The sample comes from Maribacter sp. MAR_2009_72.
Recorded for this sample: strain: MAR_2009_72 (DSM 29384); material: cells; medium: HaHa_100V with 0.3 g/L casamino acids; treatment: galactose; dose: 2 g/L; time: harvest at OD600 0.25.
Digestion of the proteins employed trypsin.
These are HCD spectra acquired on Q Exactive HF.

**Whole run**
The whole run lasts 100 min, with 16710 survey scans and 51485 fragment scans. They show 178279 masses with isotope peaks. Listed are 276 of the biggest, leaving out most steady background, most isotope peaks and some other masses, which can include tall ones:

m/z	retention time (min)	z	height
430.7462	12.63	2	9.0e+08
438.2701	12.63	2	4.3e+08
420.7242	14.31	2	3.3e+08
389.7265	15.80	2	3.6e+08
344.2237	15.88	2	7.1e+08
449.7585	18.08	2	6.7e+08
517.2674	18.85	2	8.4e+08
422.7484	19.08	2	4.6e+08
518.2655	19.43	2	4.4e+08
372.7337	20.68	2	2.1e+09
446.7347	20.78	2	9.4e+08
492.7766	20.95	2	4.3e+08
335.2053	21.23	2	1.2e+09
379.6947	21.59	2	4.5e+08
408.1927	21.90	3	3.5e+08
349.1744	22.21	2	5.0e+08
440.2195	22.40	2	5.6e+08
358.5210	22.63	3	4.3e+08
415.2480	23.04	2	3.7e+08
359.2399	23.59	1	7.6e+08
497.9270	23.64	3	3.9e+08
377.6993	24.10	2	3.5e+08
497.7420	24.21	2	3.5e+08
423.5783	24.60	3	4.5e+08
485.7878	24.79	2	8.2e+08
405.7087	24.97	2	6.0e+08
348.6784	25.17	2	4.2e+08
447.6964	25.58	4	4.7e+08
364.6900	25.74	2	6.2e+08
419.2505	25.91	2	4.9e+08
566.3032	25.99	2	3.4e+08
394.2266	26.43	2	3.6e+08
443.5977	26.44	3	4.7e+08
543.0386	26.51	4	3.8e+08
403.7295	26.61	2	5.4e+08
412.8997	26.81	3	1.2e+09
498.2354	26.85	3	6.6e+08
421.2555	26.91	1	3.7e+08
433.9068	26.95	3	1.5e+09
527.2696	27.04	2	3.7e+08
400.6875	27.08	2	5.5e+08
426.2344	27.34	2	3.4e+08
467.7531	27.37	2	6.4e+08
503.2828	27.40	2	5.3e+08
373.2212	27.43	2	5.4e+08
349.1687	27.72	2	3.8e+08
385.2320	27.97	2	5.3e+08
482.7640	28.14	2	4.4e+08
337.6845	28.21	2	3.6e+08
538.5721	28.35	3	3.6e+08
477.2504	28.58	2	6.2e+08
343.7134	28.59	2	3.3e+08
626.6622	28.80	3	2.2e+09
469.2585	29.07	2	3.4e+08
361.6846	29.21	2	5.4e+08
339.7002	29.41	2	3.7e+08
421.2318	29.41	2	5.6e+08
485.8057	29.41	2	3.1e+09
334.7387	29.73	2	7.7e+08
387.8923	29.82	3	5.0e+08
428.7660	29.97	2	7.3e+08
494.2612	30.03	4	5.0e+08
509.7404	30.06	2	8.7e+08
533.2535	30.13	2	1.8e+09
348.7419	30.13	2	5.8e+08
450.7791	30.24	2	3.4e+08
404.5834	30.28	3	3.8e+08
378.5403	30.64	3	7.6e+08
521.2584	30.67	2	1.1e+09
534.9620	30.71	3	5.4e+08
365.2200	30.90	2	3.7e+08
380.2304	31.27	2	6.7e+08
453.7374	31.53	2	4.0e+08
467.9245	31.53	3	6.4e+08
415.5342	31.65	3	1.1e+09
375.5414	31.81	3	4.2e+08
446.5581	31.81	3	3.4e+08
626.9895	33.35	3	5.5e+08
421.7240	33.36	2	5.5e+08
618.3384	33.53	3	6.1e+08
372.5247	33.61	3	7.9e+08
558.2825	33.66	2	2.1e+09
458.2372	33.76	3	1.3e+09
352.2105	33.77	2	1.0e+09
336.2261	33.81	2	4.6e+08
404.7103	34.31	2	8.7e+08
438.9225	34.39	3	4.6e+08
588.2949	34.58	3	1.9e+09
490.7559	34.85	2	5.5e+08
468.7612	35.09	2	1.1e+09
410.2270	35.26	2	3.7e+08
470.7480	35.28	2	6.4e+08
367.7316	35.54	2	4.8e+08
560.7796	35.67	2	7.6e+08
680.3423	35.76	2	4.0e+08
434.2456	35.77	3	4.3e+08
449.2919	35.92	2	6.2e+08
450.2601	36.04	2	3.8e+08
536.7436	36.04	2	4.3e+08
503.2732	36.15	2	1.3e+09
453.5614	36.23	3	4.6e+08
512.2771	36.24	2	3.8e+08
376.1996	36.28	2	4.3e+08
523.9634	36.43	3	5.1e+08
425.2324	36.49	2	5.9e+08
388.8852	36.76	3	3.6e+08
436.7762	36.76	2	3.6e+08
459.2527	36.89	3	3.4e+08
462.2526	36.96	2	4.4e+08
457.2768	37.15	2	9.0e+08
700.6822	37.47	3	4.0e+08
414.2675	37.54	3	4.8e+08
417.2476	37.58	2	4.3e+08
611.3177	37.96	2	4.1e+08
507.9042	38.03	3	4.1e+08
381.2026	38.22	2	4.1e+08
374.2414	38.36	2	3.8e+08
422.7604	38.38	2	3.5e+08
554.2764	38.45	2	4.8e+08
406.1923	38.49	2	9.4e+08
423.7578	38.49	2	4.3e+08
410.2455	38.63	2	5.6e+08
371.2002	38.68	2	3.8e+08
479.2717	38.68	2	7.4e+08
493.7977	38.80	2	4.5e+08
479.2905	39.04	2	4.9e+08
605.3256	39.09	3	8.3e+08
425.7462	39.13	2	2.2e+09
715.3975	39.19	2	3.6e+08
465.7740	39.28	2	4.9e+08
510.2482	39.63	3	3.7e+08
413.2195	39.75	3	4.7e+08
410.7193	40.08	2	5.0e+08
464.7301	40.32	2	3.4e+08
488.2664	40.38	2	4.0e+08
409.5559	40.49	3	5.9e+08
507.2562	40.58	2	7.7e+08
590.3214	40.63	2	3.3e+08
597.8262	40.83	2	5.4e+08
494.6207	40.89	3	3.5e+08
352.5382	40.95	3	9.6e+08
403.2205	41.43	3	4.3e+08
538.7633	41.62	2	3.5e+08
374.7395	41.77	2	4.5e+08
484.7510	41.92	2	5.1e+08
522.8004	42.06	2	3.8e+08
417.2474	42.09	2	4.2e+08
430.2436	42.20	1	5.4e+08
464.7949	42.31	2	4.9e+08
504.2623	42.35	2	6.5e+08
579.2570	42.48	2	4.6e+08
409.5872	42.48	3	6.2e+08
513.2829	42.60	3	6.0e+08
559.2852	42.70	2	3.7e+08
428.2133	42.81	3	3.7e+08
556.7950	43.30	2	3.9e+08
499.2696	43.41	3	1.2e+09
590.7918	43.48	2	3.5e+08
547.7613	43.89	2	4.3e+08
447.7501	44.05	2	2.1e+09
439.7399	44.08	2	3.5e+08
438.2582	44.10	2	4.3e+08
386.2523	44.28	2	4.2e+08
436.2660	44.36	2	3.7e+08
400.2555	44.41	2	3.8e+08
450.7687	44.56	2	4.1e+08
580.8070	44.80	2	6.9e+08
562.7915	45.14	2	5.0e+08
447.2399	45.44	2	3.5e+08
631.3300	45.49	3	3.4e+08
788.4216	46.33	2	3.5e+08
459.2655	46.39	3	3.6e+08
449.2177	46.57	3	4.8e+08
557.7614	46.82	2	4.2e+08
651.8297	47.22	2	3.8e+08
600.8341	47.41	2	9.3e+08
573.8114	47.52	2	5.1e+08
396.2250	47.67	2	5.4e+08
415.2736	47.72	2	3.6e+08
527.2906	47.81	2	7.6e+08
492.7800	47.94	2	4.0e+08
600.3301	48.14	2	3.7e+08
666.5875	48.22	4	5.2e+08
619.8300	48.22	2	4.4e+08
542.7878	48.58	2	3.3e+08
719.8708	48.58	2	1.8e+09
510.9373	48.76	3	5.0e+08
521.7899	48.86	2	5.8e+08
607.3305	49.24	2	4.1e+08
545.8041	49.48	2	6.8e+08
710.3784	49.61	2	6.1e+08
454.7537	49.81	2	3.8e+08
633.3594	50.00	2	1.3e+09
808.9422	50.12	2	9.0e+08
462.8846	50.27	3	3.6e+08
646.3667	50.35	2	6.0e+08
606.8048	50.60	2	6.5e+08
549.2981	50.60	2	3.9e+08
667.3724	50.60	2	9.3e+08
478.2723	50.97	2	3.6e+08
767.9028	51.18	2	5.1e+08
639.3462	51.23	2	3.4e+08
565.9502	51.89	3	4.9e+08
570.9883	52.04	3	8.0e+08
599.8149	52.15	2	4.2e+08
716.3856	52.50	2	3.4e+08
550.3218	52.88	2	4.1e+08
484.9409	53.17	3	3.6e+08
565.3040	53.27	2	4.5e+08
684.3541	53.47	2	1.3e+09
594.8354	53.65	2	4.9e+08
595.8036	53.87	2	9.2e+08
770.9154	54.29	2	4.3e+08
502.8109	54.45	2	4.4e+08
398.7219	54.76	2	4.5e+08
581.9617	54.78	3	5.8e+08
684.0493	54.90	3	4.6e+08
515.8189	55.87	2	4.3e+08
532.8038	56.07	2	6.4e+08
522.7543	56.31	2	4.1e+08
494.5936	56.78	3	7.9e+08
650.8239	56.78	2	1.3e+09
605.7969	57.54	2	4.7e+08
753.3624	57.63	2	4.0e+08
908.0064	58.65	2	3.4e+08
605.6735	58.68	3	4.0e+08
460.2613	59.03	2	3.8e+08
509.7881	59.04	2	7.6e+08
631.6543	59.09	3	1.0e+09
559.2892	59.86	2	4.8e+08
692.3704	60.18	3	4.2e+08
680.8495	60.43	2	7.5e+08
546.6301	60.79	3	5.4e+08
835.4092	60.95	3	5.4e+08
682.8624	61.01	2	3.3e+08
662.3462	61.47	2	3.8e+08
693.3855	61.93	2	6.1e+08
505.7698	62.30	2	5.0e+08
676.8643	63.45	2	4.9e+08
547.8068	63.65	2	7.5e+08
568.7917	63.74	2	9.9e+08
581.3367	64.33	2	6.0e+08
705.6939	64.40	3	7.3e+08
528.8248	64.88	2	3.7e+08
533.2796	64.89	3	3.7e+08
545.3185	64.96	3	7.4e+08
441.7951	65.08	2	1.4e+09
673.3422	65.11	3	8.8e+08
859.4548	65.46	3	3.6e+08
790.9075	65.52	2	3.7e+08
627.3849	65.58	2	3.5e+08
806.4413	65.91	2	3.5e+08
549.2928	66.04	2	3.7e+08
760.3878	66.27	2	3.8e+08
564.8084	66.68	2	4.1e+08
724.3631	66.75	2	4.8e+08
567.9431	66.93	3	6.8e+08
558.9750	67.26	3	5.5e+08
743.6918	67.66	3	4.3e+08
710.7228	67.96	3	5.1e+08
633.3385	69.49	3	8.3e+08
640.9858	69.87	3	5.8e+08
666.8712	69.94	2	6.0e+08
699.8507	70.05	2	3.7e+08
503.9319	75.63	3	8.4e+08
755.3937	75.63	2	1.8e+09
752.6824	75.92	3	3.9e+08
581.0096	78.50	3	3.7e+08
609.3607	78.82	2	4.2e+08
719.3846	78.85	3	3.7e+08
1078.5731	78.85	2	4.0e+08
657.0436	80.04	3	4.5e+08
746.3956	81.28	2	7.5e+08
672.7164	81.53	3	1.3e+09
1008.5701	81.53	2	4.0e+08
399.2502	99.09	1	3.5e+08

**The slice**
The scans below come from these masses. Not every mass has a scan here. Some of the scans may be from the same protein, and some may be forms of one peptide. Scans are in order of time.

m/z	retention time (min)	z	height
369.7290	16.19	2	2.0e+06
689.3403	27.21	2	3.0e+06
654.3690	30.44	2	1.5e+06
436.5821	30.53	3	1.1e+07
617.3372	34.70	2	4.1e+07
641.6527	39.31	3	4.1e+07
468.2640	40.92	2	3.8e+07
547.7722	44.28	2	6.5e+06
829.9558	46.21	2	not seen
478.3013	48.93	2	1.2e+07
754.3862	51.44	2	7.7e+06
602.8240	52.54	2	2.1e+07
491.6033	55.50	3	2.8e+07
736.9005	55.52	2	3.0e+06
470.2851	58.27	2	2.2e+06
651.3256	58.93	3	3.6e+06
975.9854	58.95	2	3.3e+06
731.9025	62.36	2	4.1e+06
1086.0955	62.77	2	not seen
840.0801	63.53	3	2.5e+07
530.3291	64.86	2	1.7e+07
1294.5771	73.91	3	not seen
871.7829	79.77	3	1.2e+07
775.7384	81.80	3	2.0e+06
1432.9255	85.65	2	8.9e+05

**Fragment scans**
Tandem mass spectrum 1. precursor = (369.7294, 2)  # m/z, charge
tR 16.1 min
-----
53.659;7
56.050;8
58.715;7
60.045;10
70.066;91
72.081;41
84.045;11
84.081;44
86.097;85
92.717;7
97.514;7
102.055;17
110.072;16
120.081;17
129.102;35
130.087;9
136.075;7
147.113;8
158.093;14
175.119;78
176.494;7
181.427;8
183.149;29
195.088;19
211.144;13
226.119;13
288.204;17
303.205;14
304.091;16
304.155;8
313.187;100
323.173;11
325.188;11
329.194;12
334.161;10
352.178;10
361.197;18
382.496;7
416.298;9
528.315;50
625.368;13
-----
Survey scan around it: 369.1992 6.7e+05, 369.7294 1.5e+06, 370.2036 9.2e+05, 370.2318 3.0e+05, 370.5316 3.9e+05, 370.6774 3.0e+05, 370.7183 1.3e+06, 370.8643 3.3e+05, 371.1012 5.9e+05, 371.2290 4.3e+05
Leading candidate: IPPQVGK
Certainty: 85%
Protein: DNA polymerase III subunit gamma/tau (dnaX, A0ABY0U4B1, Maribacter dokdonensis)
What each peak is:
| m/z | ion |
|---|---|
| 70.066 | imm P |
| 72.081 | imm V |
| 84.045 | imm Q-NH3 |
| 84.081 | imm K-NH3 |
| 86.097 | imm L/I |
| 129.102 | y_1-H2O |
| 130.087 | y_1-NH3 |
| 147.113 | y_1 |
| 183.149 | a_2 |
| 211.144 | b_2 |
| 226.119 | int PQ |
| 303.205 | y_3 |
| 313.187 | y_6(2+) |
| 323.173 | int PPQ |
| 325.188 | int PQV |
| 528.315 | y_5 |
| 625.368 | y_6 |

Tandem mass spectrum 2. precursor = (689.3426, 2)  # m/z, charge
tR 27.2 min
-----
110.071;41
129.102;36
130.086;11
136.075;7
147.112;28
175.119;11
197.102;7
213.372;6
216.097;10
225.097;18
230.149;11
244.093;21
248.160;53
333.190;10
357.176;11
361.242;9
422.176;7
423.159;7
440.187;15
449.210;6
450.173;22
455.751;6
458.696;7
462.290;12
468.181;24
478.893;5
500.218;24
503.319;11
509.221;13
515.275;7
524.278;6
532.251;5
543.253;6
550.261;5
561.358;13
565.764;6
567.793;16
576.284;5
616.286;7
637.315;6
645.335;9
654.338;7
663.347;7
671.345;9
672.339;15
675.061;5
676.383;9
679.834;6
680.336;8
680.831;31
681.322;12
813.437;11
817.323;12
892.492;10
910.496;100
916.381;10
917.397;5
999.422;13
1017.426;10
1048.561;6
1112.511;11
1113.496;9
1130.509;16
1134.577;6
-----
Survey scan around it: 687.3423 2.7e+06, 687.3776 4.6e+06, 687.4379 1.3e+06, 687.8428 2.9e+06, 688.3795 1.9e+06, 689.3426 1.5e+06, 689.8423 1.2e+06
Leading candidate: unknown

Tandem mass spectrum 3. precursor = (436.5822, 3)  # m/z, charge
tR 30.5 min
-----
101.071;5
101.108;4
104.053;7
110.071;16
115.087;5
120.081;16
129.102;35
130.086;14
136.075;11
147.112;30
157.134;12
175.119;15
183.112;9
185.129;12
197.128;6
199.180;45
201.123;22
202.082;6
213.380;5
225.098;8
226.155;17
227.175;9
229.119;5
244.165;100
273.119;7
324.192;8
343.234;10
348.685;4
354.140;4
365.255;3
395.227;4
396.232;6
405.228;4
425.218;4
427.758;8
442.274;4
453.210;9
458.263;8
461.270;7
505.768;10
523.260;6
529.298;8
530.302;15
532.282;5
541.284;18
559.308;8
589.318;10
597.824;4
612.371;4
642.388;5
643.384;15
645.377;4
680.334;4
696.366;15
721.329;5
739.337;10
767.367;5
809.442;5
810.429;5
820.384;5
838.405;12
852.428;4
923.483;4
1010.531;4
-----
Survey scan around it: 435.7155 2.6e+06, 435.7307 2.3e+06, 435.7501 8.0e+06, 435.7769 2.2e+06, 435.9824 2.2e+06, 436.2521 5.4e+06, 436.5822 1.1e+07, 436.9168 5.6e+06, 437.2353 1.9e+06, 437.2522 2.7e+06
Leading candidate: ILASNLHTDVPK
Certainty: 99%
Protein: DNA polymerase III subunit gamma/tau (dnaX, A0ABY0U4B1, Maribacter dokdonensis)
What each peak is:
| m/z | ion |
|---|---|
| 101.108 | imm K |
| 110.071 | imm H |
| 129.102 | y_1-H2O |
| 130.086 | y_1-NH3 |
| 147.112 | y_1 |
| 157.134 | int LA-CO |
| 185.129 | int LA |
| 197.128 | int VP |
| 199.180 | a_2 |
| 202.082 | int SN |
| 226.155 | y_2-H2O |
| 227.175 | b_2 |
| 244.165 | y_2 |
| 273.119 | int ASN |
| 343.234 | y_3 |
| 348.685 | y_6(2+) |
| 354.140 | int HTD |
| 405.228 | y_7(2+) |
| 453.210 | int HTDV |
| 458.263 | y_4 |
| 505.768 | y_9(2+) |
| 532.282 | y_10-H2O(2+) |
| 541.284 | y_10(2+) |
| 559.308 | y_5 |
| 589.318 | y_11-NH3(2+) |
| 597.824 | y_11(2+) |
| 612.371 | b_6 |
| 696.366 | y_6 |
| 809.442 | y_7 |
| 923.483 | y_8 |
| 1010.531 | y_9 |

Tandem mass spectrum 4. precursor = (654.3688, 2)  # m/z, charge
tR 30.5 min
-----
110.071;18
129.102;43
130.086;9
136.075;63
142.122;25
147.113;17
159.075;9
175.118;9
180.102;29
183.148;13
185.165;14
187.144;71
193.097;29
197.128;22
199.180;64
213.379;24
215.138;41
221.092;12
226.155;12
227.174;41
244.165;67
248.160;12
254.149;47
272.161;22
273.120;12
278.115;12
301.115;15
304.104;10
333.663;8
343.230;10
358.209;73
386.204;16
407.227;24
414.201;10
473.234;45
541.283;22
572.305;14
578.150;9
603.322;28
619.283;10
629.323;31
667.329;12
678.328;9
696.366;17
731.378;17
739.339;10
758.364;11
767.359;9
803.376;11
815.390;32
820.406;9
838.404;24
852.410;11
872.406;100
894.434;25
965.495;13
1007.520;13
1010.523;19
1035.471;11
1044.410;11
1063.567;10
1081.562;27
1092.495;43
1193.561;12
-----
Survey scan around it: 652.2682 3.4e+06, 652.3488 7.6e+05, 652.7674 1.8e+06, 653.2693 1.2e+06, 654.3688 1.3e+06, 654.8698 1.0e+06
Same neutral mass as scan 3, in a different charge state and at about the same time. Recurring here: scan 3's b_2, y_1, y_2, y_3, y_6, y_9 and y_10(2+).
Leading candidate: ILASNLHTDVPK
Certainty: 99%
Protein: DNA polymerase III subunit gamma/tau (dnaX, A0ABY0U4B1, Maribacter dokdonensis)
What each peak is:
| m/z | ion |
|---|---|
| 110.071 | imm H |
| 129.102 | y_1-H2O |
| 130.086 | y_1-NH3 |
| 147.113 | y_1 |
| 199.180 | a_2 |
| 226.155 | y_2-H2O |
| 227.174 | b_2 |
| 244.165 | y_2 |
| 254.149 | int LAS-H2O |
| 272.161 | int LAS |
| 273.120 | int ASN |
| 343.230 | y_3 |
| 386.204 | int LASN |
| 541.283 | y_10(2+) |
| 572.305 | b_11-H2O(2+) |
| 696.366 | y_6 |
| 965.495 | b_9 |
| 1010.523 | y_9 |
| 1081.562 | y_10 |

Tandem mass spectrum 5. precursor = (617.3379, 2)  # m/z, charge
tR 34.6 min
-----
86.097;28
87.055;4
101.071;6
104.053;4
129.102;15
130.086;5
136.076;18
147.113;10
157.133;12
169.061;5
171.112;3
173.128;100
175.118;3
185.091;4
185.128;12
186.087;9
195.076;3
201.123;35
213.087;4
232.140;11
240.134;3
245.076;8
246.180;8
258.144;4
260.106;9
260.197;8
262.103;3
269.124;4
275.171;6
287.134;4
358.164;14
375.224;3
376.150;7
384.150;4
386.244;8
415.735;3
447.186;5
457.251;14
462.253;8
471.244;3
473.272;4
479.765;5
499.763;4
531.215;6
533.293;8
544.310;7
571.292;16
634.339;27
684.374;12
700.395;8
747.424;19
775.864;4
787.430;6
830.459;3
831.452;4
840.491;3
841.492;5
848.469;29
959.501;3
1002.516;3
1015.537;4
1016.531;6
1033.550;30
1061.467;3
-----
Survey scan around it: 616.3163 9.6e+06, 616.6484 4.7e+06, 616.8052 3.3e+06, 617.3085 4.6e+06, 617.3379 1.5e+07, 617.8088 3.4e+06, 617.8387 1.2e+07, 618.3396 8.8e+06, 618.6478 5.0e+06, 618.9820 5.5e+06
Leading candidate: SLGQTLTASEVK
Certainty: 99%
What each peak is:
| m/z | ion |
|---|---|
| 86.097 | imm L/I |
| 101.071 | imm Q |
| 129.102 | y_1-H2O |
| 130.086 | y_1-NH3 |
| 147.113 | y_1 |
| 171.112 | int LG |
| 173.128 | a_2 |
| 186.087 | int GQ |
| 201.123 | b_2 |
| 240.134 | b_3-H2O |
| 246.180 | y_2 |
| 258.144 | b_3 |
| 269.124 | int GQT-H2O |
| 287.134 | int GQT |
| 375.224 | y_3 |
| 415.735 | y_8-H2O(2+) |
| 462.253 | y_4 |
| 479.765 | y_9-H2O(2+) |
| 533.293 | y_5 |
| 634.339 | y_6 |
| 747.424 | y_7 |
| 830.459 | y_8-H2O |
| 831.452 | y_8-NH3 |
| 848.469 | y_8 |
| 959.501 | y_9-NH3 |
| 1015.537 | y_10-H2O |
| 1016.531 | y_10-NH3 |
| 1033.550 | y_10 |
Likely interfering peptide: ETGNFINPANR, charge 2, m/z 616.80; its peaks: y_1 175.118, y_4 457.251, y_5 571.292, y_6 684.374, y_9 1002.516

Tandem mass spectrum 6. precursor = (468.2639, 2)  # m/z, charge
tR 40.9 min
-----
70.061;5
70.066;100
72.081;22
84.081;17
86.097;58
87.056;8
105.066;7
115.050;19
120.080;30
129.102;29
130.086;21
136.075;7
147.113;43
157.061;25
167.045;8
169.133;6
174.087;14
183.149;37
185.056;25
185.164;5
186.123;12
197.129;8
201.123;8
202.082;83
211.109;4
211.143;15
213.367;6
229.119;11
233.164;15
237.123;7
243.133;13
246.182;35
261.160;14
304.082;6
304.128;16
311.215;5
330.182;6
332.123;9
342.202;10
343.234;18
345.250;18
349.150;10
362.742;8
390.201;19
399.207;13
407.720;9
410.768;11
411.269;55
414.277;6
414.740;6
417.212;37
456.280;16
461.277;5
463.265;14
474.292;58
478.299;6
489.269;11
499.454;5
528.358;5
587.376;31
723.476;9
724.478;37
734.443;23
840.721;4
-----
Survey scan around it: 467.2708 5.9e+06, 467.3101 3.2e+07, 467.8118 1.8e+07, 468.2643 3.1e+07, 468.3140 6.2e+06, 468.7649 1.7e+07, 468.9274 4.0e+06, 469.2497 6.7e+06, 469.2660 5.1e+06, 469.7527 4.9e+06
Leading candidate: SNFIEVVK
Certainty: 99%
Protein: non-specific protein-tyrosine kinase (SAMN05192545_1933, A0ABY0UI88, Maribacter dokdonensis)
What each peak is:
| m/z | ion |
|---|---|
| 72.081 | imm V |
| 84.081 | imm K-NH3 |
| 86.097 | imm L/I |
| 87.056 | imm N |
| 120.080 | imm F |
| 129.102 | y_1-H2O |
| 130.086 | y_1-NH3 |
| 147.113 | y_1 |
| 174.087 | a_2 |
| 185.056 | b_2-NH3 |
| 201.123 | int EV-CO |
| 202.082 | b_2 |
| 211.109 | int EV-H2O |
| 229.119 | int EV |
| 233.164 | int FI-CO |
| 243.133 | int IE |
| 246.182 | y_2 |
| 261.160 | int FI |
| 332.123 | b_3-NH3 |
| 342.202 | int IEV |
| 345.250 | y_3 |
| 349.150 | b_3 |
| 390.201 | int FIE |
| 456.280 | y_4-H2O |
| 474.292 | y_4 |
| 489.269 | int FIEV |
| 587.376 | y_5 |
| 734.443 | y_6 |

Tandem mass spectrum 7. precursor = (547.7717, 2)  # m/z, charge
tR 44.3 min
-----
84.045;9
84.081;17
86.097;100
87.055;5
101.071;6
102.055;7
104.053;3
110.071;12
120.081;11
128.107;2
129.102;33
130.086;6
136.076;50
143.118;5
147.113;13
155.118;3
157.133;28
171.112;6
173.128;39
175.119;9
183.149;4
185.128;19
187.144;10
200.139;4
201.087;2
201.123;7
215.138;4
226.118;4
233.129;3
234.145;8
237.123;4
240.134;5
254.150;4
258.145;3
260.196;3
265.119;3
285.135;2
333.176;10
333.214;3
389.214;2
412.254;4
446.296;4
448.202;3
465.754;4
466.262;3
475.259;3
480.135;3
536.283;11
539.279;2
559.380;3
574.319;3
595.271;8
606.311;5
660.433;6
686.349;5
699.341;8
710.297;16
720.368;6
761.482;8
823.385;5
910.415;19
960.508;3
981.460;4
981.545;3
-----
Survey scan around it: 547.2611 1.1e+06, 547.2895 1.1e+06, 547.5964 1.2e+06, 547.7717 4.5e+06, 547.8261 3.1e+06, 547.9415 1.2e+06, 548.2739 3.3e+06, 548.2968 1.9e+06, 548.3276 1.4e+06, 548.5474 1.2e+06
Leading candidate: LASIDFDGEK
Certainty: 99%
Protein: DNA polymerase III subunit gamma/tau (dnaX, A0ABY0U4B1, Maribacter dokdonensis)
What each peak is:
| m/z | ion |
|---|---|
| 84.045 | imm E-H2O |
| 84.081 | imm K-NH3 |
| 86.097 | imm L/I |
| 102.055 | imm E |
| 120.081 | imm F |
| 129.102 | y_1-H2O |
| 130.086 | y_1-NH3 |
| 147.113 | y_1 |
| 157.133 | a_2 |
| 173.128 | int SI-CO |
| 185.128 | b_2 |
| 201.123 | int SI |
| 254.150 | b_3-H2O |
| 258.145 | y_2-H2O |
| 333.176 | y_3 |
| 448.202 | y_4 |
| 595.271 | y_5 |
| 710.297 | y_6 |
| 823.385 | y_7 |
| 910.415 | y_8 |
| 981.460 | y_9 |
Likely interfering peptide: LGYTTIIVSK, charge 2, m/z 547.83; its peaks: b_2 171.112, y_2 234.145, y_3 333.214, y_4 446.296, y_5 559.380, y_6 660.433

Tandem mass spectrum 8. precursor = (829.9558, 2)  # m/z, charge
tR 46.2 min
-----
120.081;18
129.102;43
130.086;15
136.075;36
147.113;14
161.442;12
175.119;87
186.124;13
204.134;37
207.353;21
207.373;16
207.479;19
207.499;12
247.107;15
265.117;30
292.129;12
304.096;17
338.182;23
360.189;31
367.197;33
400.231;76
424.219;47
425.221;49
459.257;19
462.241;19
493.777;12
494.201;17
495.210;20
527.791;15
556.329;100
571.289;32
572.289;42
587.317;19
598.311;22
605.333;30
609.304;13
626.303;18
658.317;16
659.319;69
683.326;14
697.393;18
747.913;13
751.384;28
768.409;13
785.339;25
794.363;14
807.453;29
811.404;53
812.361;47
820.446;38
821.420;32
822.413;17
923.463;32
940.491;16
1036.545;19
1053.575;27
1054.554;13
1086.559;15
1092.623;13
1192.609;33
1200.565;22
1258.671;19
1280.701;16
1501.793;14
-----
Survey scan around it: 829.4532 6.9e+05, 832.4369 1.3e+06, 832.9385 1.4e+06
Leading candidate: no confident match

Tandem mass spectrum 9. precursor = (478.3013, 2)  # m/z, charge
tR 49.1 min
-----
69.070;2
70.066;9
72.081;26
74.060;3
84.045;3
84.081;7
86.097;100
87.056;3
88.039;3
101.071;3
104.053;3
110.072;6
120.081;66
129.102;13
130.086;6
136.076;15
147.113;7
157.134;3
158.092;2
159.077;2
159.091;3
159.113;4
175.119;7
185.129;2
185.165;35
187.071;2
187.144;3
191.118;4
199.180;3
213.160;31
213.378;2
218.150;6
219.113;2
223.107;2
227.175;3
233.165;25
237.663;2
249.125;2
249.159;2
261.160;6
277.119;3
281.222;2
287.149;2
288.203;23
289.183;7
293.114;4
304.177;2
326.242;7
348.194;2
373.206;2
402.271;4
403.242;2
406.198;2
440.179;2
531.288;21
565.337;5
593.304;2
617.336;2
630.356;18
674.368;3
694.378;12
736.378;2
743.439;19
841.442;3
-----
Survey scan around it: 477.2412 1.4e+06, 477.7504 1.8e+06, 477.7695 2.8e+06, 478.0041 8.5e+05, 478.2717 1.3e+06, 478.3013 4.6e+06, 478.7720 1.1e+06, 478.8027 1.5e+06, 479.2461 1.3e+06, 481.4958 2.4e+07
Leading candidate: VLLVGADIR
Certainty: 75%
Protein: non-specific protein-tyrosine kinase (SAMN05192545_1933, A0ABY0UI88, Maribacter dokdonensis), if the peptide is right
What each peak is:
| m/z | ion |
|---|---|
| 72.081 | imm V |
| 86.097 | imm L/I |
| 88.039 | imm D |
| 158.092 | y_1-NH3 |
| 159.077 | int AD-CO |
| 175.119 | y_1 |
| 185.165 | a_2 |
| 187.071 | int AD |
| 199.180 | int LL-CO |
| 213.160 | b_2 |
| 227.175 | int LL |
| 288.203 | y_2 |
| 326.242 | b_3 |
| 531.288 | y_5 |
| 630.356 | y_6 |
| 743.439 | y_7 |

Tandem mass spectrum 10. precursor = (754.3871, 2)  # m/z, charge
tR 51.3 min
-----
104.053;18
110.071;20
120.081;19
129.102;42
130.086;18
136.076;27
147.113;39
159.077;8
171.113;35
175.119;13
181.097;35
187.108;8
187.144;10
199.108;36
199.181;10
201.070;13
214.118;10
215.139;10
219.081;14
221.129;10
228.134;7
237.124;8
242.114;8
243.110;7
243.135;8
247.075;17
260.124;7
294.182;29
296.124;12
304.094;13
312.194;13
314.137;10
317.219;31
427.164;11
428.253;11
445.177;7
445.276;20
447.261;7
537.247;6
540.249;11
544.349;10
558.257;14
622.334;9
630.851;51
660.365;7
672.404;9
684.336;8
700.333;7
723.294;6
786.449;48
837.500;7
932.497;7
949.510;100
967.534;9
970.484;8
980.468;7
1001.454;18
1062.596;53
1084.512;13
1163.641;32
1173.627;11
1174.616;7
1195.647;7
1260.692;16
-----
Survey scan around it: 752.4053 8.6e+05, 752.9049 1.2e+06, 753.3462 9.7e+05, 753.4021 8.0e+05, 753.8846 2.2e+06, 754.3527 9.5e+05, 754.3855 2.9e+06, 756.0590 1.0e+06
Leading candidate: MDPTLYNQVQGLK isolated at M+1
Certainty: 99%
What each peak is:
| m/z | ion |
|---|---|
| 104.053 | imm M |
| 129.102 | y_1-H2O |
| 130.086 | y_1-NH3 |
| 136.076 | imm Y |
| 147.113 | y_1 |
| 171.113 | int GL |
| 181.097 | int PT-H2O |
| 187.144 | int TL-CO |
| 199.108 | int PT |
| 215.139 | int TL |
| 219.081 | a_2 |
| 228.134 | int QV |
| 243.110 | int NQ |
| 247.075 | b_2 |
| 294.182 | int PTL-H2O |
| 296.124 | int DPT-H2O |
| 312.194 | int PTL |
| 314.137 | int DPT |
| 317.219 | y_3 |
| 427.164 | b_4-H2O |
| 428.253 | y_4-NH3 |
| 445.177 | b_4 |
| 445.276 | y_4 |
| 540.249 | b_5-H2O |
| 544.349 | y_5 |
| 558.257 | b_5 |
| 622.334 | y_11-NH3(2+) |
| 630.851 | y_11(2+) |
| 672.404 | y_6 |
| 786.449 | y_7 |
| 949.510 | y_8 |
| 1062.596 | y_9 |
| 1163.641 | y_10 |
| 1260.692 | y_11 |

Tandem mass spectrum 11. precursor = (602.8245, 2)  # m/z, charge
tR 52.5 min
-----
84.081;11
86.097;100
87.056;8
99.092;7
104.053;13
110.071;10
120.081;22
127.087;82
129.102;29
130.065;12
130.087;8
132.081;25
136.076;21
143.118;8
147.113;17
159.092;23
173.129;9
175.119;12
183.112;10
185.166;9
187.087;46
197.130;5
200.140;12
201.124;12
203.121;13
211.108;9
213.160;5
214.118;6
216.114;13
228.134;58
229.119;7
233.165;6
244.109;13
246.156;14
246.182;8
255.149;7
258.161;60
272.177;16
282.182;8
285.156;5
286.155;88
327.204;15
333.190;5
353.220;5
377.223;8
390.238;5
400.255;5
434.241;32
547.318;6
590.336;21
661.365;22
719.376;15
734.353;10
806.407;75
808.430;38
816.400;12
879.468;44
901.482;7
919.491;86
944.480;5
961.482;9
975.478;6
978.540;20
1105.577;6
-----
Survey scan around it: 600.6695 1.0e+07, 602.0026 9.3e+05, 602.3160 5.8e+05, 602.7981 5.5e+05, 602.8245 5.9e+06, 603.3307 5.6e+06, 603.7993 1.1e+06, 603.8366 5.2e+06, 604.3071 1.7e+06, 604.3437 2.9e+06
Leading candidate: VWLSEGVGMVK
Certainty: 95%
Not ruled out: VWISEGVGMVK, 5%
Protein: DUF3108 domain-containing protein (V1I91_20655, A0ABU7IZS9, Maribacter cobaltidurans)
What each peak is for the leading candidate:
| m/z | ion |
|---|---|
| 84.081 | imm K-NH3 |
| 86.097 | imm L/I |
| 104.053 | imm M |
| 129.102 | y_1-H2O |
| 130.087 | y_1-NH3 |
| 147.113 | y_1 |
| 159.092 | imm W |
| 173.129 | int LS-CO |
| 183.112 | int LS-H2O |
| 201.124 | int LS |
| 214.118 | int GVG |
| 246.182 | y_2 |
| 258.161 | a_2 |
| 286.155 | b_2 |
| 377.223 | y_3 |
| 434.241 | y_4 |
| 590.336 | y_6 |
| 719.376 | y_7 |
| 806.407 | y_8 |
| 901.482 | y_9-H2O |
| 919.491 | y_9 |
| 1105.577 | y_10 |

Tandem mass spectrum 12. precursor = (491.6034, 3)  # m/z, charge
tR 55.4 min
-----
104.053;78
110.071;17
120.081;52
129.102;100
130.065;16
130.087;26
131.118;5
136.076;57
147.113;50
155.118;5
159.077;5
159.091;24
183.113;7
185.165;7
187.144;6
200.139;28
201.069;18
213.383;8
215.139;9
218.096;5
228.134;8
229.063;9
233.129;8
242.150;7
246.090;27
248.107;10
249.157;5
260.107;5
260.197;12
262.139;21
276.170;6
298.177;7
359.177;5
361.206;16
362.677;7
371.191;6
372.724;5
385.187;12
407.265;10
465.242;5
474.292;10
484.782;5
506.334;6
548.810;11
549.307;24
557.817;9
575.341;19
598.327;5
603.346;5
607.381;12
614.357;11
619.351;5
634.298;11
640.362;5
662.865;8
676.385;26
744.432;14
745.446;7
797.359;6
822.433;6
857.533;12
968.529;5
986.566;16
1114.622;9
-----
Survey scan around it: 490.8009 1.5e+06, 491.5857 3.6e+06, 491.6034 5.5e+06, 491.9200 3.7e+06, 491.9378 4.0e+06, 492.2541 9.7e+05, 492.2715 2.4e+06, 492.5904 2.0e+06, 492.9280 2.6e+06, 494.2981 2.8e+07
Leading candidate: MNIQELHTVFLK
Certainty: 99%
What each peak is:
| m/z | ion |
|---|---|
| 104.053 | imm M |
| 110.071 | imm H |
| 120.081 | imm F |
| 129.102 | y_1-H2O |
| 130.087 | y_1-NH3 |
| 147.113 | y_1 |
| 200.139 | int NI-CO |
| 218.096 | a_2 |
| 228.134 | int NI |
| 229.063 | b_2-NH3 |
| 242.150 | int IQ |
| 246.090 | b_2 |
| 260.197 | y_2 |
| 359.177 | b_3 |
| 371.191 | int IQE |
| 372.724 | y_6(2+) |
| 407.265 | y_3 |
| 484.782 | y_8-H2O(2+) |
| 506.334 | y_4 |
| 548.810 | y_9-H2O(2+) |
| 549.307 | y_9-NH3(2+) |
| 557.817 | y_9(2+) |
| 607.381 | y_5 |
| 614.357 | y_10(2+) |
| 662.865 | y_11-NH3(2+) |
| 744.432 | y_6 |
| 857.533 | y_7 |
| 986.566 | y_8 |
| 1114.622 | y_9 |
Likely interfering peptide: FKGDWYTTLVDK, charge 3, m/z 491.59; its peaks: y_2 262.139, b_2 276.170, y_3 361.206, y_4 474.292, y_5 575.341, b_5 634.298, y_6 676.385, b_6 797.359

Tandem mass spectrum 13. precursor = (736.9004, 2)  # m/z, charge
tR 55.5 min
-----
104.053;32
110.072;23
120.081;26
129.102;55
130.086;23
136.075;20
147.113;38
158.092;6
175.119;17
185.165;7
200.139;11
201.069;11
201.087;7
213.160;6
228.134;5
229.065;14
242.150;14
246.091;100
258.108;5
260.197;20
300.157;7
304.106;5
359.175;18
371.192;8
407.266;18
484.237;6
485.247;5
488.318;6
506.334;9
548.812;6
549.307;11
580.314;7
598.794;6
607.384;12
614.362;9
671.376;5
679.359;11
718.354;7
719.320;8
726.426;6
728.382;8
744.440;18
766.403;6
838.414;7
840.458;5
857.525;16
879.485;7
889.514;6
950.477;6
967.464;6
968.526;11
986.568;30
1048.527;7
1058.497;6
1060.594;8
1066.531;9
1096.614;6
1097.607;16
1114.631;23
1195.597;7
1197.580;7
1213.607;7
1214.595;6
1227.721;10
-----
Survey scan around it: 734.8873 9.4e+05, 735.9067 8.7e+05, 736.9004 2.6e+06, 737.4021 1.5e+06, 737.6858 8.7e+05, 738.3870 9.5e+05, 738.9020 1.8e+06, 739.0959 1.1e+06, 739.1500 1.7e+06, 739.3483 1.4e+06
Same neutral mass as scan 12, in a different charge state and at about the same time. Shared peaks include that scan's y_3, y_4, y_5, y_6, y_7, y_8, y_9 and y_10(2+).
Leading candidate: MNIQELHTVFLK
Certainty: 99%
What each peak is:
| m/z | ion |
|---|---|
| 104.053 | imm M |
| 110.072 | imm H |
| 120.081 | imm F |
| 129.102 | y_1-H2O |
| 130.086 | y_1-NH3 |
| 147.113 | y_1 |
| 200.139 | int NI-CO |
| 228.134 | int NI |
| 229.065 | b_2-NH3 |
| 242.150 | int IQ |
| 246.091 | b_2 |
| 258.108 | int QE |
| 260.197 | y_2 |
| 359.175 | b_3 |
| 371.192 | int IQE |
| 407.266 | y_3 |
| 484.237 | b_8(2+) |
| 506.334 | y_4 |
| 548.812 | y_9-H2O(2+) |
| 549.307 | y_9-NH3(2+) |
| 598.794 | b_10-NH3(2+) |
| 607.384 | y_5 |
| 614.362 | y_10(2+) |
| 671.376 | y_11(2+) |
| 726.426 | y_6-H2O |
| 728.382 | parent-NH3(2+) |
| 744.440 | y_6 |
| 857.525 | y_7 |
| 967.464 | b_8 |
| 986.568 | y_8 |
| 1048.527 | b_9-H2O |
| 1066.531 | b_9 |
| 1096.614 | y_9-H2O |
| 1097.607 | y_9-NH3 |
| 1114.631 | y_9 |
| 1195.597 | b_10-H2O |
| 1213.607 | b_10 |
| 1227.721 | y_10 |

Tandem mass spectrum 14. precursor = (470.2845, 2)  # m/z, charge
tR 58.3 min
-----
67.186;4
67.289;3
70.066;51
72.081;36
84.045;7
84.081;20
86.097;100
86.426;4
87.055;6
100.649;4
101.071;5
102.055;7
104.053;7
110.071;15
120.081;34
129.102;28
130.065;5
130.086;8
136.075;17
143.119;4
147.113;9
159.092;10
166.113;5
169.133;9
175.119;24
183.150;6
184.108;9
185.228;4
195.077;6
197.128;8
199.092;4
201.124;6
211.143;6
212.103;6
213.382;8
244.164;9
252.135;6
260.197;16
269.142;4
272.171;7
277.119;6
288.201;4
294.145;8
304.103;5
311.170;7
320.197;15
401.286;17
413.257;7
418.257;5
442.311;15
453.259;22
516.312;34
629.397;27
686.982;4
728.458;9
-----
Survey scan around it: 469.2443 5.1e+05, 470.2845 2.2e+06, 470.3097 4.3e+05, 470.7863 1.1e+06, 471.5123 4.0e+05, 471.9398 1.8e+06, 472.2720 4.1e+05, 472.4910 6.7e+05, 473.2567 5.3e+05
Leading candidate: NPVIDLLR
Certainty: 99%
Protein: DNA polymerase III subunit gamma/tau (dnaX, A0ABY0U4B1, Maribacter dokdonensis)
What each peak is:
| m/z | ion |
|---|---|
| 70.066 | imm P |
| 72.081 | imm V |
| 86.097 | imm L/I |
| 87.055 | a_1 |
| 169.133 | int PV-CO |
| 175.119 | y_1 |
| 184.108 | a_2 |
| 195.077 | b_2-NH3 |
| 197.128 | int PV |
| 212.103 | b_2 |
| 288.201 | y_2 |
| 294.145 | b_3-NH3 |
| 311.170 | b_3 |
| 401.286 | y_3 |
| 413.257 | y_7(2+) |
| 516.312 | y_4 |
| 629.397 | y_5 |
| 728.458 | y_6 |

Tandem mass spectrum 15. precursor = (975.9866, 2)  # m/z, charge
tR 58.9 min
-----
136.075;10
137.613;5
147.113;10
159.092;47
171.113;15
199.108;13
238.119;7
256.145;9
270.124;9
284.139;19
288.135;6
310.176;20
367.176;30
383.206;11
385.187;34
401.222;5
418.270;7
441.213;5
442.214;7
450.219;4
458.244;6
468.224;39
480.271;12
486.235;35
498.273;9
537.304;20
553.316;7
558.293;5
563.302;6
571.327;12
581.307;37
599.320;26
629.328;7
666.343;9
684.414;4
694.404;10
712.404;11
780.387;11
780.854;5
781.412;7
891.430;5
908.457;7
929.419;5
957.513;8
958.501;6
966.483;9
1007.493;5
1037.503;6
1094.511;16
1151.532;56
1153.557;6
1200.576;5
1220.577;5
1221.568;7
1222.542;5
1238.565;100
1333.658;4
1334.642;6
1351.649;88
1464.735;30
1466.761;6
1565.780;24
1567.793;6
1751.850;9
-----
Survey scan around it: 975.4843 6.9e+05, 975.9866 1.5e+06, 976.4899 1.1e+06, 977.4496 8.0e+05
Leading candidate: TPWTIISGGEQNEGGIYK isolated at M+1
Certainty: 99%
What each peak is:
| m/z | ion |
|---|---|
| 136.075 | imm Y |
| 147.113 | y_1 |
| 159.092 | imm W |
| 171.113 | a_2 |
| 199.108 | b_2 |
| 256.145 | int PW-CO |
| 270.124 | int WT-H2O |
| 284.139 | int PW |
| 288.135 | int WT |
| 310.176 | y_2 |
| 367.176 | b_3-H2O |
| 385.187 | b_3 |
| 468.224 | b_4-H2O |
| 486.235 | b_4 |
| 498.273 | int PWTI |
| 537.304 | y_5 |
| 571.327 | a_5 |
| 581.307 | b_5-H2O |
| 599.320 | b_5 |
| 666.343 | y_6 |
| 712.404 | b_6 |
| 780.387 | y_7 |
| 966.483 | parent-H2O(2+) |
| 1094.511 | y_10 |
| 1151.532 | y_11 |
| 1153.557 | b_11-NH3 |
| 1238.565 | y_12 |
| 1351.649 | y_13 |
| 1464.735 | y_14 |
| 1565.780 | y_15 |
| 1751.850 | y_16 |

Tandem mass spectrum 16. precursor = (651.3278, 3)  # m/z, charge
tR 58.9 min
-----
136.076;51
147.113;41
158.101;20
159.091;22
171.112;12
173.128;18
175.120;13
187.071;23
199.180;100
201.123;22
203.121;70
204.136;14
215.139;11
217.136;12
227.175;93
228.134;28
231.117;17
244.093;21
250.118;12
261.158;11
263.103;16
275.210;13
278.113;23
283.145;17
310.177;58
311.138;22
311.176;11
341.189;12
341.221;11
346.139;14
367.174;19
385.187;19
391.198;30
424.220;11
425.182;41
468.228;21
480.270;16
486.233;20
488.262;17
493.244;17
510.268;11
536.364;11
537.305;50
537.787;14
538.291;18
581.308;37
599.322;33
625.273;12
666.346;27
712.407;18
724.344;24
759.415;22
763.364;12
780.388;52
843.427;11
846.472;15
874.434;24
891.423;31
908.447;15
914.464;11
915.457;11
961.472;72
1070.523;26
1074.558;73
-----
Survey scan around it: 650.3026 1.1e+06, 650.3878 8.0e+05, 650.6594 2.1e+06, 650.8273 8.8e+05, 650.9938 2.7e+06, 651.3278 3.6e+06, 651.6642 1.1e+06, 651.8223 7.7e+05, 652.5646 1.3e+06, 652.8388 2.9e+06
Leading candidate: TPWTIISGGEQNEGGIYK isolated at M+2
Certainty: 99%
What each peak is:
| m/z | ion |
|---|---|
| 136.076 | imm Y |
| 147.113 | y_1 |
| 159.091 | imm W |
| 171.112 | a_2 |
| 228.134 | int GGI |
| 244.093 | int GGE |
| 310.177 | y_2 |
| 367.174 | b_3-H2O |
| 385.187 | b_3 |
| 391.198 | int GGIY |
| 468.228 | b_4-H2O |
| 486.233 | b_4 |
| 537.305 | y_5 |
| 581.308 | b_5-H2O |
| 599.322 | b_5 |
| 666.346 | y_6 |
| 712.407 | b_6 |
| 763.364 | y_7-NH3 |
| 780.388 | y_7 |
| 891.423 | y_8-NH3 |
| 908.447 | y_8 |

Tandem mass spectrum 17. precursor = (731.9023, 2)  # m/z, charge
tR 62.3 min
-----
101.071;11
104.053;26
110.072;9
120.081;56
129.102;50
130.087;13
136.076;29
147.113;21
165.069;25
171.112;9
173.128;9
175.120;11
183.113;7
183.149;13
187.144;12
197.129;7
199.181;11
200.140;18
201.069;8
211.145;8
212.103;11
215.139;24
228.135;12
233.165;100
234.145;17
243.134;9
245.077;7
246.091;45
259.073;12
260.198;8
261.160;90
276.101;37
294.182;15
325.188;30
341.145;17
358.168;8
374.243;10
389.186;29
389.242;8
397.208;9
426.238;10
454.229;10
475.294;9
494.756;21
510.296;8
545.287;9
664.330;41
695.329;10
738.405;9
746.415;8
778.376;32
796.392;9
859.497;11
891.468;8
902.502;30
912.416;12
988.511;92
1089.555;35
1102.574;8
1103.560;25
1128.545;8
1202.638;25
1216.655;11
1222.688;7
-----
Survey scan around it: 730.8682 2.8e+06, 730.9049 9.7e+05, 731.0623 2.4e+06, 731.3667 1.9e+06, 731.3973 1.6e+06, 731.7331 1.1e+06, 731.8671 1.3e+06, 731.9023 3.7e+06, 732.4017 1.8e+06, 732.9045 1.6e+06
Leading candidate: FIITPINPSADFK
Certainty: 99%
What each peak is:
| m/z | ion |
|---|---|
| 120.081 | imm F |
| 129.102 | y_1-H2O |
| 130.087 | y_1-NH3 |
| 147.113 | y_1 |
| 183.149 | int PI-CO |
| 187.144 | int IT-CO |
| 197.129 | int IT-H2O |
| 200.140 | int IN-CO |
| 211.145 | int PI |
| 212.103 | int NP |
| 215.139 | int IT |
| 228.135 | int IN |
| 233.165 | a_2 |
| 261.160 | b_2 |
| 294.182 | y_2 |
| 325.188 | int PIN |
| 374.243 | b_3 |
| 426.238 | int TPIN |
| 475.294 | b_4 |
| 494.756 | y_9(2+) |
| 545.287 | y_10(2+) |
| 664.330 | y_6 |
| 778.376 | y_7 |
| 891.468 | y_8 |
| 988.511 | y_9 |
| 1089.555 | y_10 |
| 1202.638 | y_11 |

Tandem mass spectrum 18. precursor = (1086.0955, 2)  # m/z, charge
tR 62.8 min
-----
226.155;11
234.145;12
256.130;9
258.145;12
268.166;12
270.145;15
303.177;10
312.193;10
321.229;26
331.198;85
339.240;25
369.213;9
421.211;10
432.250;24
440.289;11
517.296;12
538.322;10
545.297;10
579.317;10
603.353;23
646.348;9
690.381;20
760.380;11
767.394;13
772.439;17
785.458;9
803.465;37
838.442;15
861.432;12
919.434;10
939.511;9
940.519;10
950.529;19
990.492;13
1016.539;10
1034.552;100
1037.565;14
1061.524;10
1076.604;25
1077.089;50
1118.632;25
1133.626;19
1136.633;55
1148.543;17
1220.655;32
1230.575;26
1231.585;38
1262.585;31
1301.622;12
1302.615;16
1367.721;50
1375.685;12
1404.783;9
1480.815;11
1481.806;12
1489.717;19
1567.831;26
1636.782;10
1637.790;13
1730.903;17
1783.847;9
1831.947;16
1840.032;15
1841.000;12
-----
Leading candidate: KPITYSIFSVPVASTFTPSK isolated at M+1
Certainty: 99%
What each peak is:
| m/z | ion |
|---|---|
| 226.155 | b_2 |
| 234.145 | y_2 |
| 258.145 | int VAS |
| 268.166 | int PVA |
| 312.193 | int PIT |
| 321.229 | b_3-H2O |
| 331.198 | y_3 |
| 339.240 | b_3 |
| 432.250 | y_4 |
| 440.289 | b_4 |
| 579.317 | y_5 |
| 603.353 | b_5 |
| 690.381 | b_6 |
| 767.394 | y_7 |
| 785.458 | b_7-H2O |
| 803.465 | b_7 |
| 838.442 | y_8 |
| 950.529 | b_8 |
| 1016.539 | y_10-H2O |
| 1034.552 | y_10 |
| 1037.565 | b_9 |
| 1076.604 | parent-H2O(2+) |
| 1077.089 | parent-NH3(2+) |
| 1118.632 | b_10-H2O |
| 1133.626 | y_11 |
| 1136.633 | b_10 |
| 1220.655 | y_12 |
| 1367.721 | y_13 |
| 1480.815 | y_14 |
| 1481.806 | y_14+i |
| 1567.831 | y_15 |
| 1730.903 | y_16 |
| 1831.947 | y_17 |

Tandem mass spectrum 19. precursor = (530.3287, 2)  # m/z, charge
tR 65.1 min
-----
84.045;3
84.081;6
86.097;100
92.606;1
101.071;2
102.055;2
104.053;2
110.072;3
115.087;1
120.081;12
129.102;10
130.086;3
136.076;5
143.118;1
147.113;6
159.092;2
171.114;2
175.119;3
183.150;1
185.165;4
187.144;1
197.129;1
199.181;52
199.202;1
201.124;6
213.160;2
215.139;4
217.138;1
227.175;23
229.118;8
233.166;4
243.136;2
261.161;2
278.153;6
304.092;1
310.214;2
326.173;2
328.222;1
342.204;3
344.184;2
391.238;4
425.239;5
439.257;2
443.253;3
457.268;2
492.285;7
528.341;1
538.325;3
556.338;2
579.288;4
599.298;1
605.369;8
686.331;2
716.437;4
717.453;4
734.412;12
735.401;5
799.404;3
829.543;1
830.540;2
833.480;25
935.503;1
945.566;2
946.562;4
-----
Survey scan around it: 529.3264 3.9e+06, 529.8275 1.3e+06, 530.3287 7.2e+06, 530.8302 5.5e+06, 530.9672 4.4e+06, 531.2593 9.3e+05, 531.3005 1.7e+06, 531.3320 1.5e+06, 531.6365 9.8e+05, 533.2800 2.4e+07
Leading candidate: LLVELTLMK
Certainty: 99%
Protein: DNA polymerase III subunit gamma/tau (dnaX, A0ABY0U4B1, Maribacter dokdonensis)
What each peak is:
| m/z | ion |
|---|---|
| 84.045 | imm E-H2O |
| 84.081 | imm K-NH3 |
| 86.097 | imm L/I |
| 102.055 | imm E |
| 104.053 | imm M |
| 129.102 | y_1-H2O |
| 130.086 | y_1-NH3 |
| 147.113 | y_1 |
| 185.165 | int LV-CO |
| 187.144 | int LT-CO |
| 197.129 | int LT-H2O |
| 199.181 | a_2 |
| 201.124 | int VE-CO |
| 213.160 | int LV |
| 215.139 | int LT |
| 227.175 | b_2 |
| 229.118 | int VE |
| 243.136 | int EL |
| 278.153 | y_2 |
| 310.214 | int LTL-H2O |
| 326.173 | int ELT-H2O |
| 328.222 | int LTL |
| 342.204 | int LVE |
| 344.184 | int ELT |
| 391.238 | y_3 |
| 443.253 | int VELT |
| 457.268 | int ELTL |
| 492.285 | y_4 |
| 605.369 | y_5 |
| 734.412 | y_6 |
| 833.480 | y_7 |
| 946.562 | y_8 |

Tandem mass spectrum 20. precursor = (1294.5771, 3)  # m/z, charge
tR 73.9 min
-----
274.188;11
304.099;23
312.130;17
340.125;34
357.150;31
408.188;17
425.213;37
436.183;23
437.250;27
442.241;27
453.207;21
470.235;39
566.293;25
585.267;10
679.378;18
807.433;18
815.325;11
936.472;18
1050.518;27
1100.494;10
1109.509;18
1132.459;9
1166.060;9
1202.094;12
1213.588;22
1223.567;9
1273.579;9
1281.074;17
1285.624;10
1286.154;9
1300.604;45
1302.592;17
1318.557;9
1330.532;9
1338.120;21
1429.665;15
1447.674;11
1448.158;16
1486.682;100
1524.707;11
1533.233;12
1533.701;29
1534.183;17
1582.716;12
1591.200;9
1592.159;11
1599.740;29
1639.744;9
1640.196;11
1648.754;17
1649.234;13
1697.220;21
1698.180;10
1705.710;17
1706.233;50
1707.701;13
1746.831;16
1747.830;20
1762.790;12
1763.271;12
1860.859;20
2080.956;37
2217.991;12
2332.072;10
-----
Leading candidate: AGNNIDDDGN(deam)GYIDDIHGYNFLGESYNEQLEYVR isolated at M+1
Certainty: 90%
What each peak is:
| m/z | ion |
|---|---|
| 274.188 | y_2 |
| 340.125 | b_4-NH3 |
| 357.150 | b_4 |
| 437.250 | y_3 |
| 442.241 | a_5 |
| 453.207 | b_5-NH3 |
| 470.235 | b_5 |
| 566.293 | y_4 |
| 585.267 | b_6 |
| 679.378 | y_5 |
| 807.433 | y_6 |
| 815.325 | b_8 |
| 936.472 | y_7 |
| 1050.518 | y_8 |
| 1100.494 | y_18-H2O(2+) |
| 1109.509 | y_18(2+) |
| 1132.459 | b_21-H2O(2+) |
| 1166.060 | y_19(2+) |
| 1213.588 | y_9 |
| 1223.567 | y_20(2+) |
| 1281.074 | y_21(2+) |
| 1300.604 | y_10 |
| 1429.665 | y_11 |
| 1447.674 | y_24(2+) |
| 1486.682 | y_12 |
| 1524.707 | y_26-H2O(2+) |
| 1533.701 | y_26(2+) |
| 1582.716 | y_13-NH3 |
| 1591.200 | y_27(2+) |
| 1599.740 | y_13 |
| 1639.744 | y_28-H2O(2+) |
| 1640.196 | y_28-NH3(2+) |
| 1697.220 | y_29-H2O(2+) |
| 1706.233 | y_29(2+) |
| 1746.831 | y_14 |
| 1747.830 | y_14+i |
| 1762.790 | y_30(2+) |
| 1860.859 | y_15 |
| 2080.956 | y_17 |
| 2217.991 | y_18 |

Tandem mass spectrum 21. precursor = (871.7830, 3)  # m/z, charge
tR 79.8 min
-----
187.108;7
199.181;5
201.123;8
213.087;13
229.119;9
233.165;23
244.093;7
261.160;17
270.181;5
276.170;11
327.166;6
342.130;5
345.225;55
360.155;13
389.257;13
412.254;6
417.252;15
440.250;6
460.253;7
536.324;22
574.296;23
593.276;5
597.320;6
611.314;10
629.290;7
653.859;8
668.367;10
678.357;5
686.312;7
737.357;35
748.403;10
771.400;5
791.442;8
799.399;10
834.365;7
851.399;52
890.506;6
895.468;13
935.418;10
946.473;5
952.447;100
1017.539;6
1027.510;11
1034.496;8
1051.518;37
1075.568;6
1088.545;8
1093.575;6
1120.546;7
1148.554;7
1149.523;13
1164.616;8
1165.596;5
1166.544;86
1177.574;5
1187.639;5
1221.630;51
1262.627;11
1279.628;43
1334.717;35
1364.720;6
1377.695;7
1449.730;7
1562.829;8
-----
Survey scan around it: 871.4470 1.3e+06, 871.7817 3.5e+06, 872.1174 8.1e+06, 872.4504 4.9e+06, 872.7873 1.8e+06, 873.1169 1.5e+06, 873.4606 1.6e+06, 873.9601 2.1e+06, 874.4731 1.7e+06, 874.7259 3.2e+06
Leading candidate: FKLFPDFPTAGIIDVTNYNDGLR
Certainty: 90%
What each peak is:
| m/z | ion |
|---|---|
| 201.123 | int VT |
| 213.087 | int PD |
| 229.119 | int ID |
| 233.165 | int LF-CO |
| 261.160 | int LF |
| 276.170 | b_2 |
| 327.166 | int PTAG |
| 345.225 | y_3 |
| 360.155 | int FPD |
| 389.257 | b_3 |
| 440.250 | int PTAGI |
| 460.253 | y_4 |
| 536.324 | b_4 |
| 574.296 | y_5 |
| 611.314 | b_11(2+) |
| 629.290 | int PDFPTA |
| 737.357 | y_6 |
| 748.403 | b_6 |
| 834.365 | y_7-NH3 |
| 851.399 | y_7 |
| 895.468 | b_7 |
| 935.418 | y_8-NH3 |
| 952.447 | y_8 |
| 1034.496 | y_9-NH3 |
| 1051.518 | y_9 |
| 1075.568 | b_9-H2O |
| 1093.575 | b_9 |
| 1149.523 | y_10-NH3 |
| 1164.616 | b_10 |
| 1166.544 | y_10 |
| 1221.630 | b_11 |
| 1279.628 | y_11 |
| 1334.717 | b_12 |
| 1449.730 | y_13 |
| 1562.829 | b_14 |

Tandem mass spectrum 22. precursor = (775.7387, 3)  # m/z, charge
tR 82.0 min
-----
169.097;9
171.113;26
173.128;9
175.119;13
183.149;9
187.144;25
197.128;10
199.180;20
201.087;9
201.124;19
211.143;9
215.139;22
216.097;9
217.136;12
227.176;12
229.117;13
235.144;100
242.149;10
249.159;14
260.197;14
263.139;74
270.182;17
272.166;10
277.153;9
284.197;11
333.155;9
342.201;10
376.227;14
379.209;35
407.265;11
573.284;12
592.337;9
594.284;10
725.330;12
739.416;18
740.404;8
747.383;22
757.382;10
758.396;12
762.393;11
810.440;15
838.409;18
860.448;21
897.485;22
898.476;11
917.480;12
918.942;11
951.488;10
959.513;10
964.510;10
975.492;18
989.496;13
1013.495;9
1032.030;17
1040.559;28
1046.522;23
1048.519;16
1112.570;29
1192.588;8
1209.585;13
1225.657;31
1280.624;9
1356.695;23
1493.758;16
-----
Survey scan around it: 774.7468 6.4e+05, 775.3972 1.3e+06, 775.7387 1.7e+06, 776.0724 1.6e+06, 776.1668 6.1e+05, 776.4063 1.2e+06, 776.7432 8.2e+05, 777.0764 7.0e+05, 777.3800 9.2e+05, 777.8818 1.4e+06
Leading candidate: VYIIDEVHMLSQSAFNAFLK
Certainty: 99%
Protein: DNA polymerase III subunit gamma/tau (dnaX, A0ABY0U4B1, Maribacter dokdonensis)
What each peak is:
| m/z | ion |
|---|---|
| 173.128 | int LS-CO |
| 199.180 | int II-CO |
| 201.124 | int LS |
| 216.097 | int SQ |
| 227.176 | int II |
| 229.117 | int ID |
| 235.144 | a_2 |
| 249.159 | int YI-CO |
| 260.197 | y_2 |
| 263.139 | b_2 |
| 277.153 | int YI |
| 333.155 | int AFN |
| 342.201 | int IID |
| 376.227 | b_3 |
| 407.265 | y_3 |
| 592.337 | y_5 |
| 739.416 | y_6 |
| 747.383 | y_13(2+) |
| 810.440 | y_7 |
| 897.485 | y_8 |
| 918.942 | y_16(2+) |
| 951.488 | b_8-H2O |
| 975.492 | y_17(2+) |
| 1032.030 | y_18(2+) |
| 1112.570 | y_10 |
| 1225.657 | y_11 |
| 1356.695 | y_12 |
| 1493.758 | y_13 |

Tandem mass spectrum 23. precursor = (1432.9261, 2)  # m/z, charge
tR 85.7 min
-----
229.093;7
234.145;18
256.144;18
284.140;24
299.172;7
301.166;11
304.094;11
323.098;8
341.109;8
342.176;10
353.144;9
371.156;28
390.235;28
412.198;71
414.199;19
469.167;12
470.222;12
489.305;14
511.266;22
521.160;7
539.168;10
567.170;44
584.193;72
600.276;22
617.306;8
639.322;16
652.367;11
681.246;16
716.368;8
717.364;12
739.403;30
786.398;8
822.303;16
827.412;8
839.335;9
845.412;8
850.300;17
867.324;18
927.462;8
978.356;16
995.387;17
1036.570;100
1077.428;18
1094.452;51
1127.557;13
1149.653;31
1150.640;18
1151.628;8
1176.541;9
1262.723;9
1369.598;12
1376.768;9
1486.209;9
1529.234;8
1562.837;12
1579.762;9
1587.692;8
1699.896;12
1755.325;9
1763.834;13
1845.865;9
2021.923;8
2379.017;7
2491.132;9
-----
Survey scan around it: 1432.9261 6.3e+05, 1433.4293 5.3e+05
Leading candidate: not identified

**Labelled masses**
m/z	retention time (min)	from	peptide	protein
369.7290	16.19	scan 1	IPPQVGK	dnaX
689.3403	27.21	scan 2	unassigned	-
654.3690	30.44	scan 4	ILASNLHTDVPK	dnaX
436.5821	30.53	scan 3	ILASNLHTDVPK	dnaX
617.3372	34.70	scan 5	SLGQTLTASEVK	-
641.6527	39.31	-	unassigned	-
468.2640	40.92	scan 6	SNFIEVVK	non-specific protein-tyrosine kinase (A0ABY0UI88)
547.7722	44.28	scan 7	LASIDFDGEK	dnaX
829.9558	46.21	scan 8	unassigned	-
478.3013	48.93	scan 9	VLLVGADIR (uncertain)	non-specific protein-tyrosine kinase (A0ABY0UI88), if the peptide is right
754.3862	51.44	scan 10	MDPTLYNQVQGLK isolated at M+1	-
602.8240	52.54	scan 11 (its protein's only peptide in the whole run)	VWLSEGVGMVK	DUF3108 domain-containing protein (A0ABU7IZS9) (rests on one peptide)
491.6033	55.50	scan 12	MNIQELHTVFLK	-
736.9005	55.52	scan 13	MNIQELHTVFLK	-
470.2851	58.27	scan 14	NPVIDLLR	dnaX
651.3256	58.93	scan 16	TPWTIISGGEQNEGGIYK isolated at M+2	-
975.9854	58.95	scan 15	TPWTIISGGEQNEGGIYK isolated at M+1	-
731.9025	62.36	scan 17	FIITPINPSADFK	-
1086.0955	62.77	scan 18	KPITYSIFSVPVASTFTPSK isolated at M+1	-
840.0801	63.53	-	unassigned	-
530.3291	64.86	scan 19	LLVELTLMK	dnaX
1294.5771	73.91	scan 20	AGNNIDDDGN(deam)GYIDDIHGYNFLGESYNEQLEYVR isolated at M+1	-
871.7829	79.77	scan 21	FKLFPDFPTAGIIDVTNYNDGLR	-
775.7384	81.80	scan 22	VYIIDEVHMLSQSAFNAFLK	dnaX
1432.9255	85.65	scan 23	unassigned	-

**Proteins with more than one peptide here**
- Scans 1, 3, 4, 7, 14, 19 and 22: 6 peptides of DNA polymerase III subunit gamma/tau (dnaX, A0ABY0U4B1, Maribacter dokdonensis). These scans cover residues 102-108, 111-130, 337-355, 529-540 and 609-616 of its 623 residues.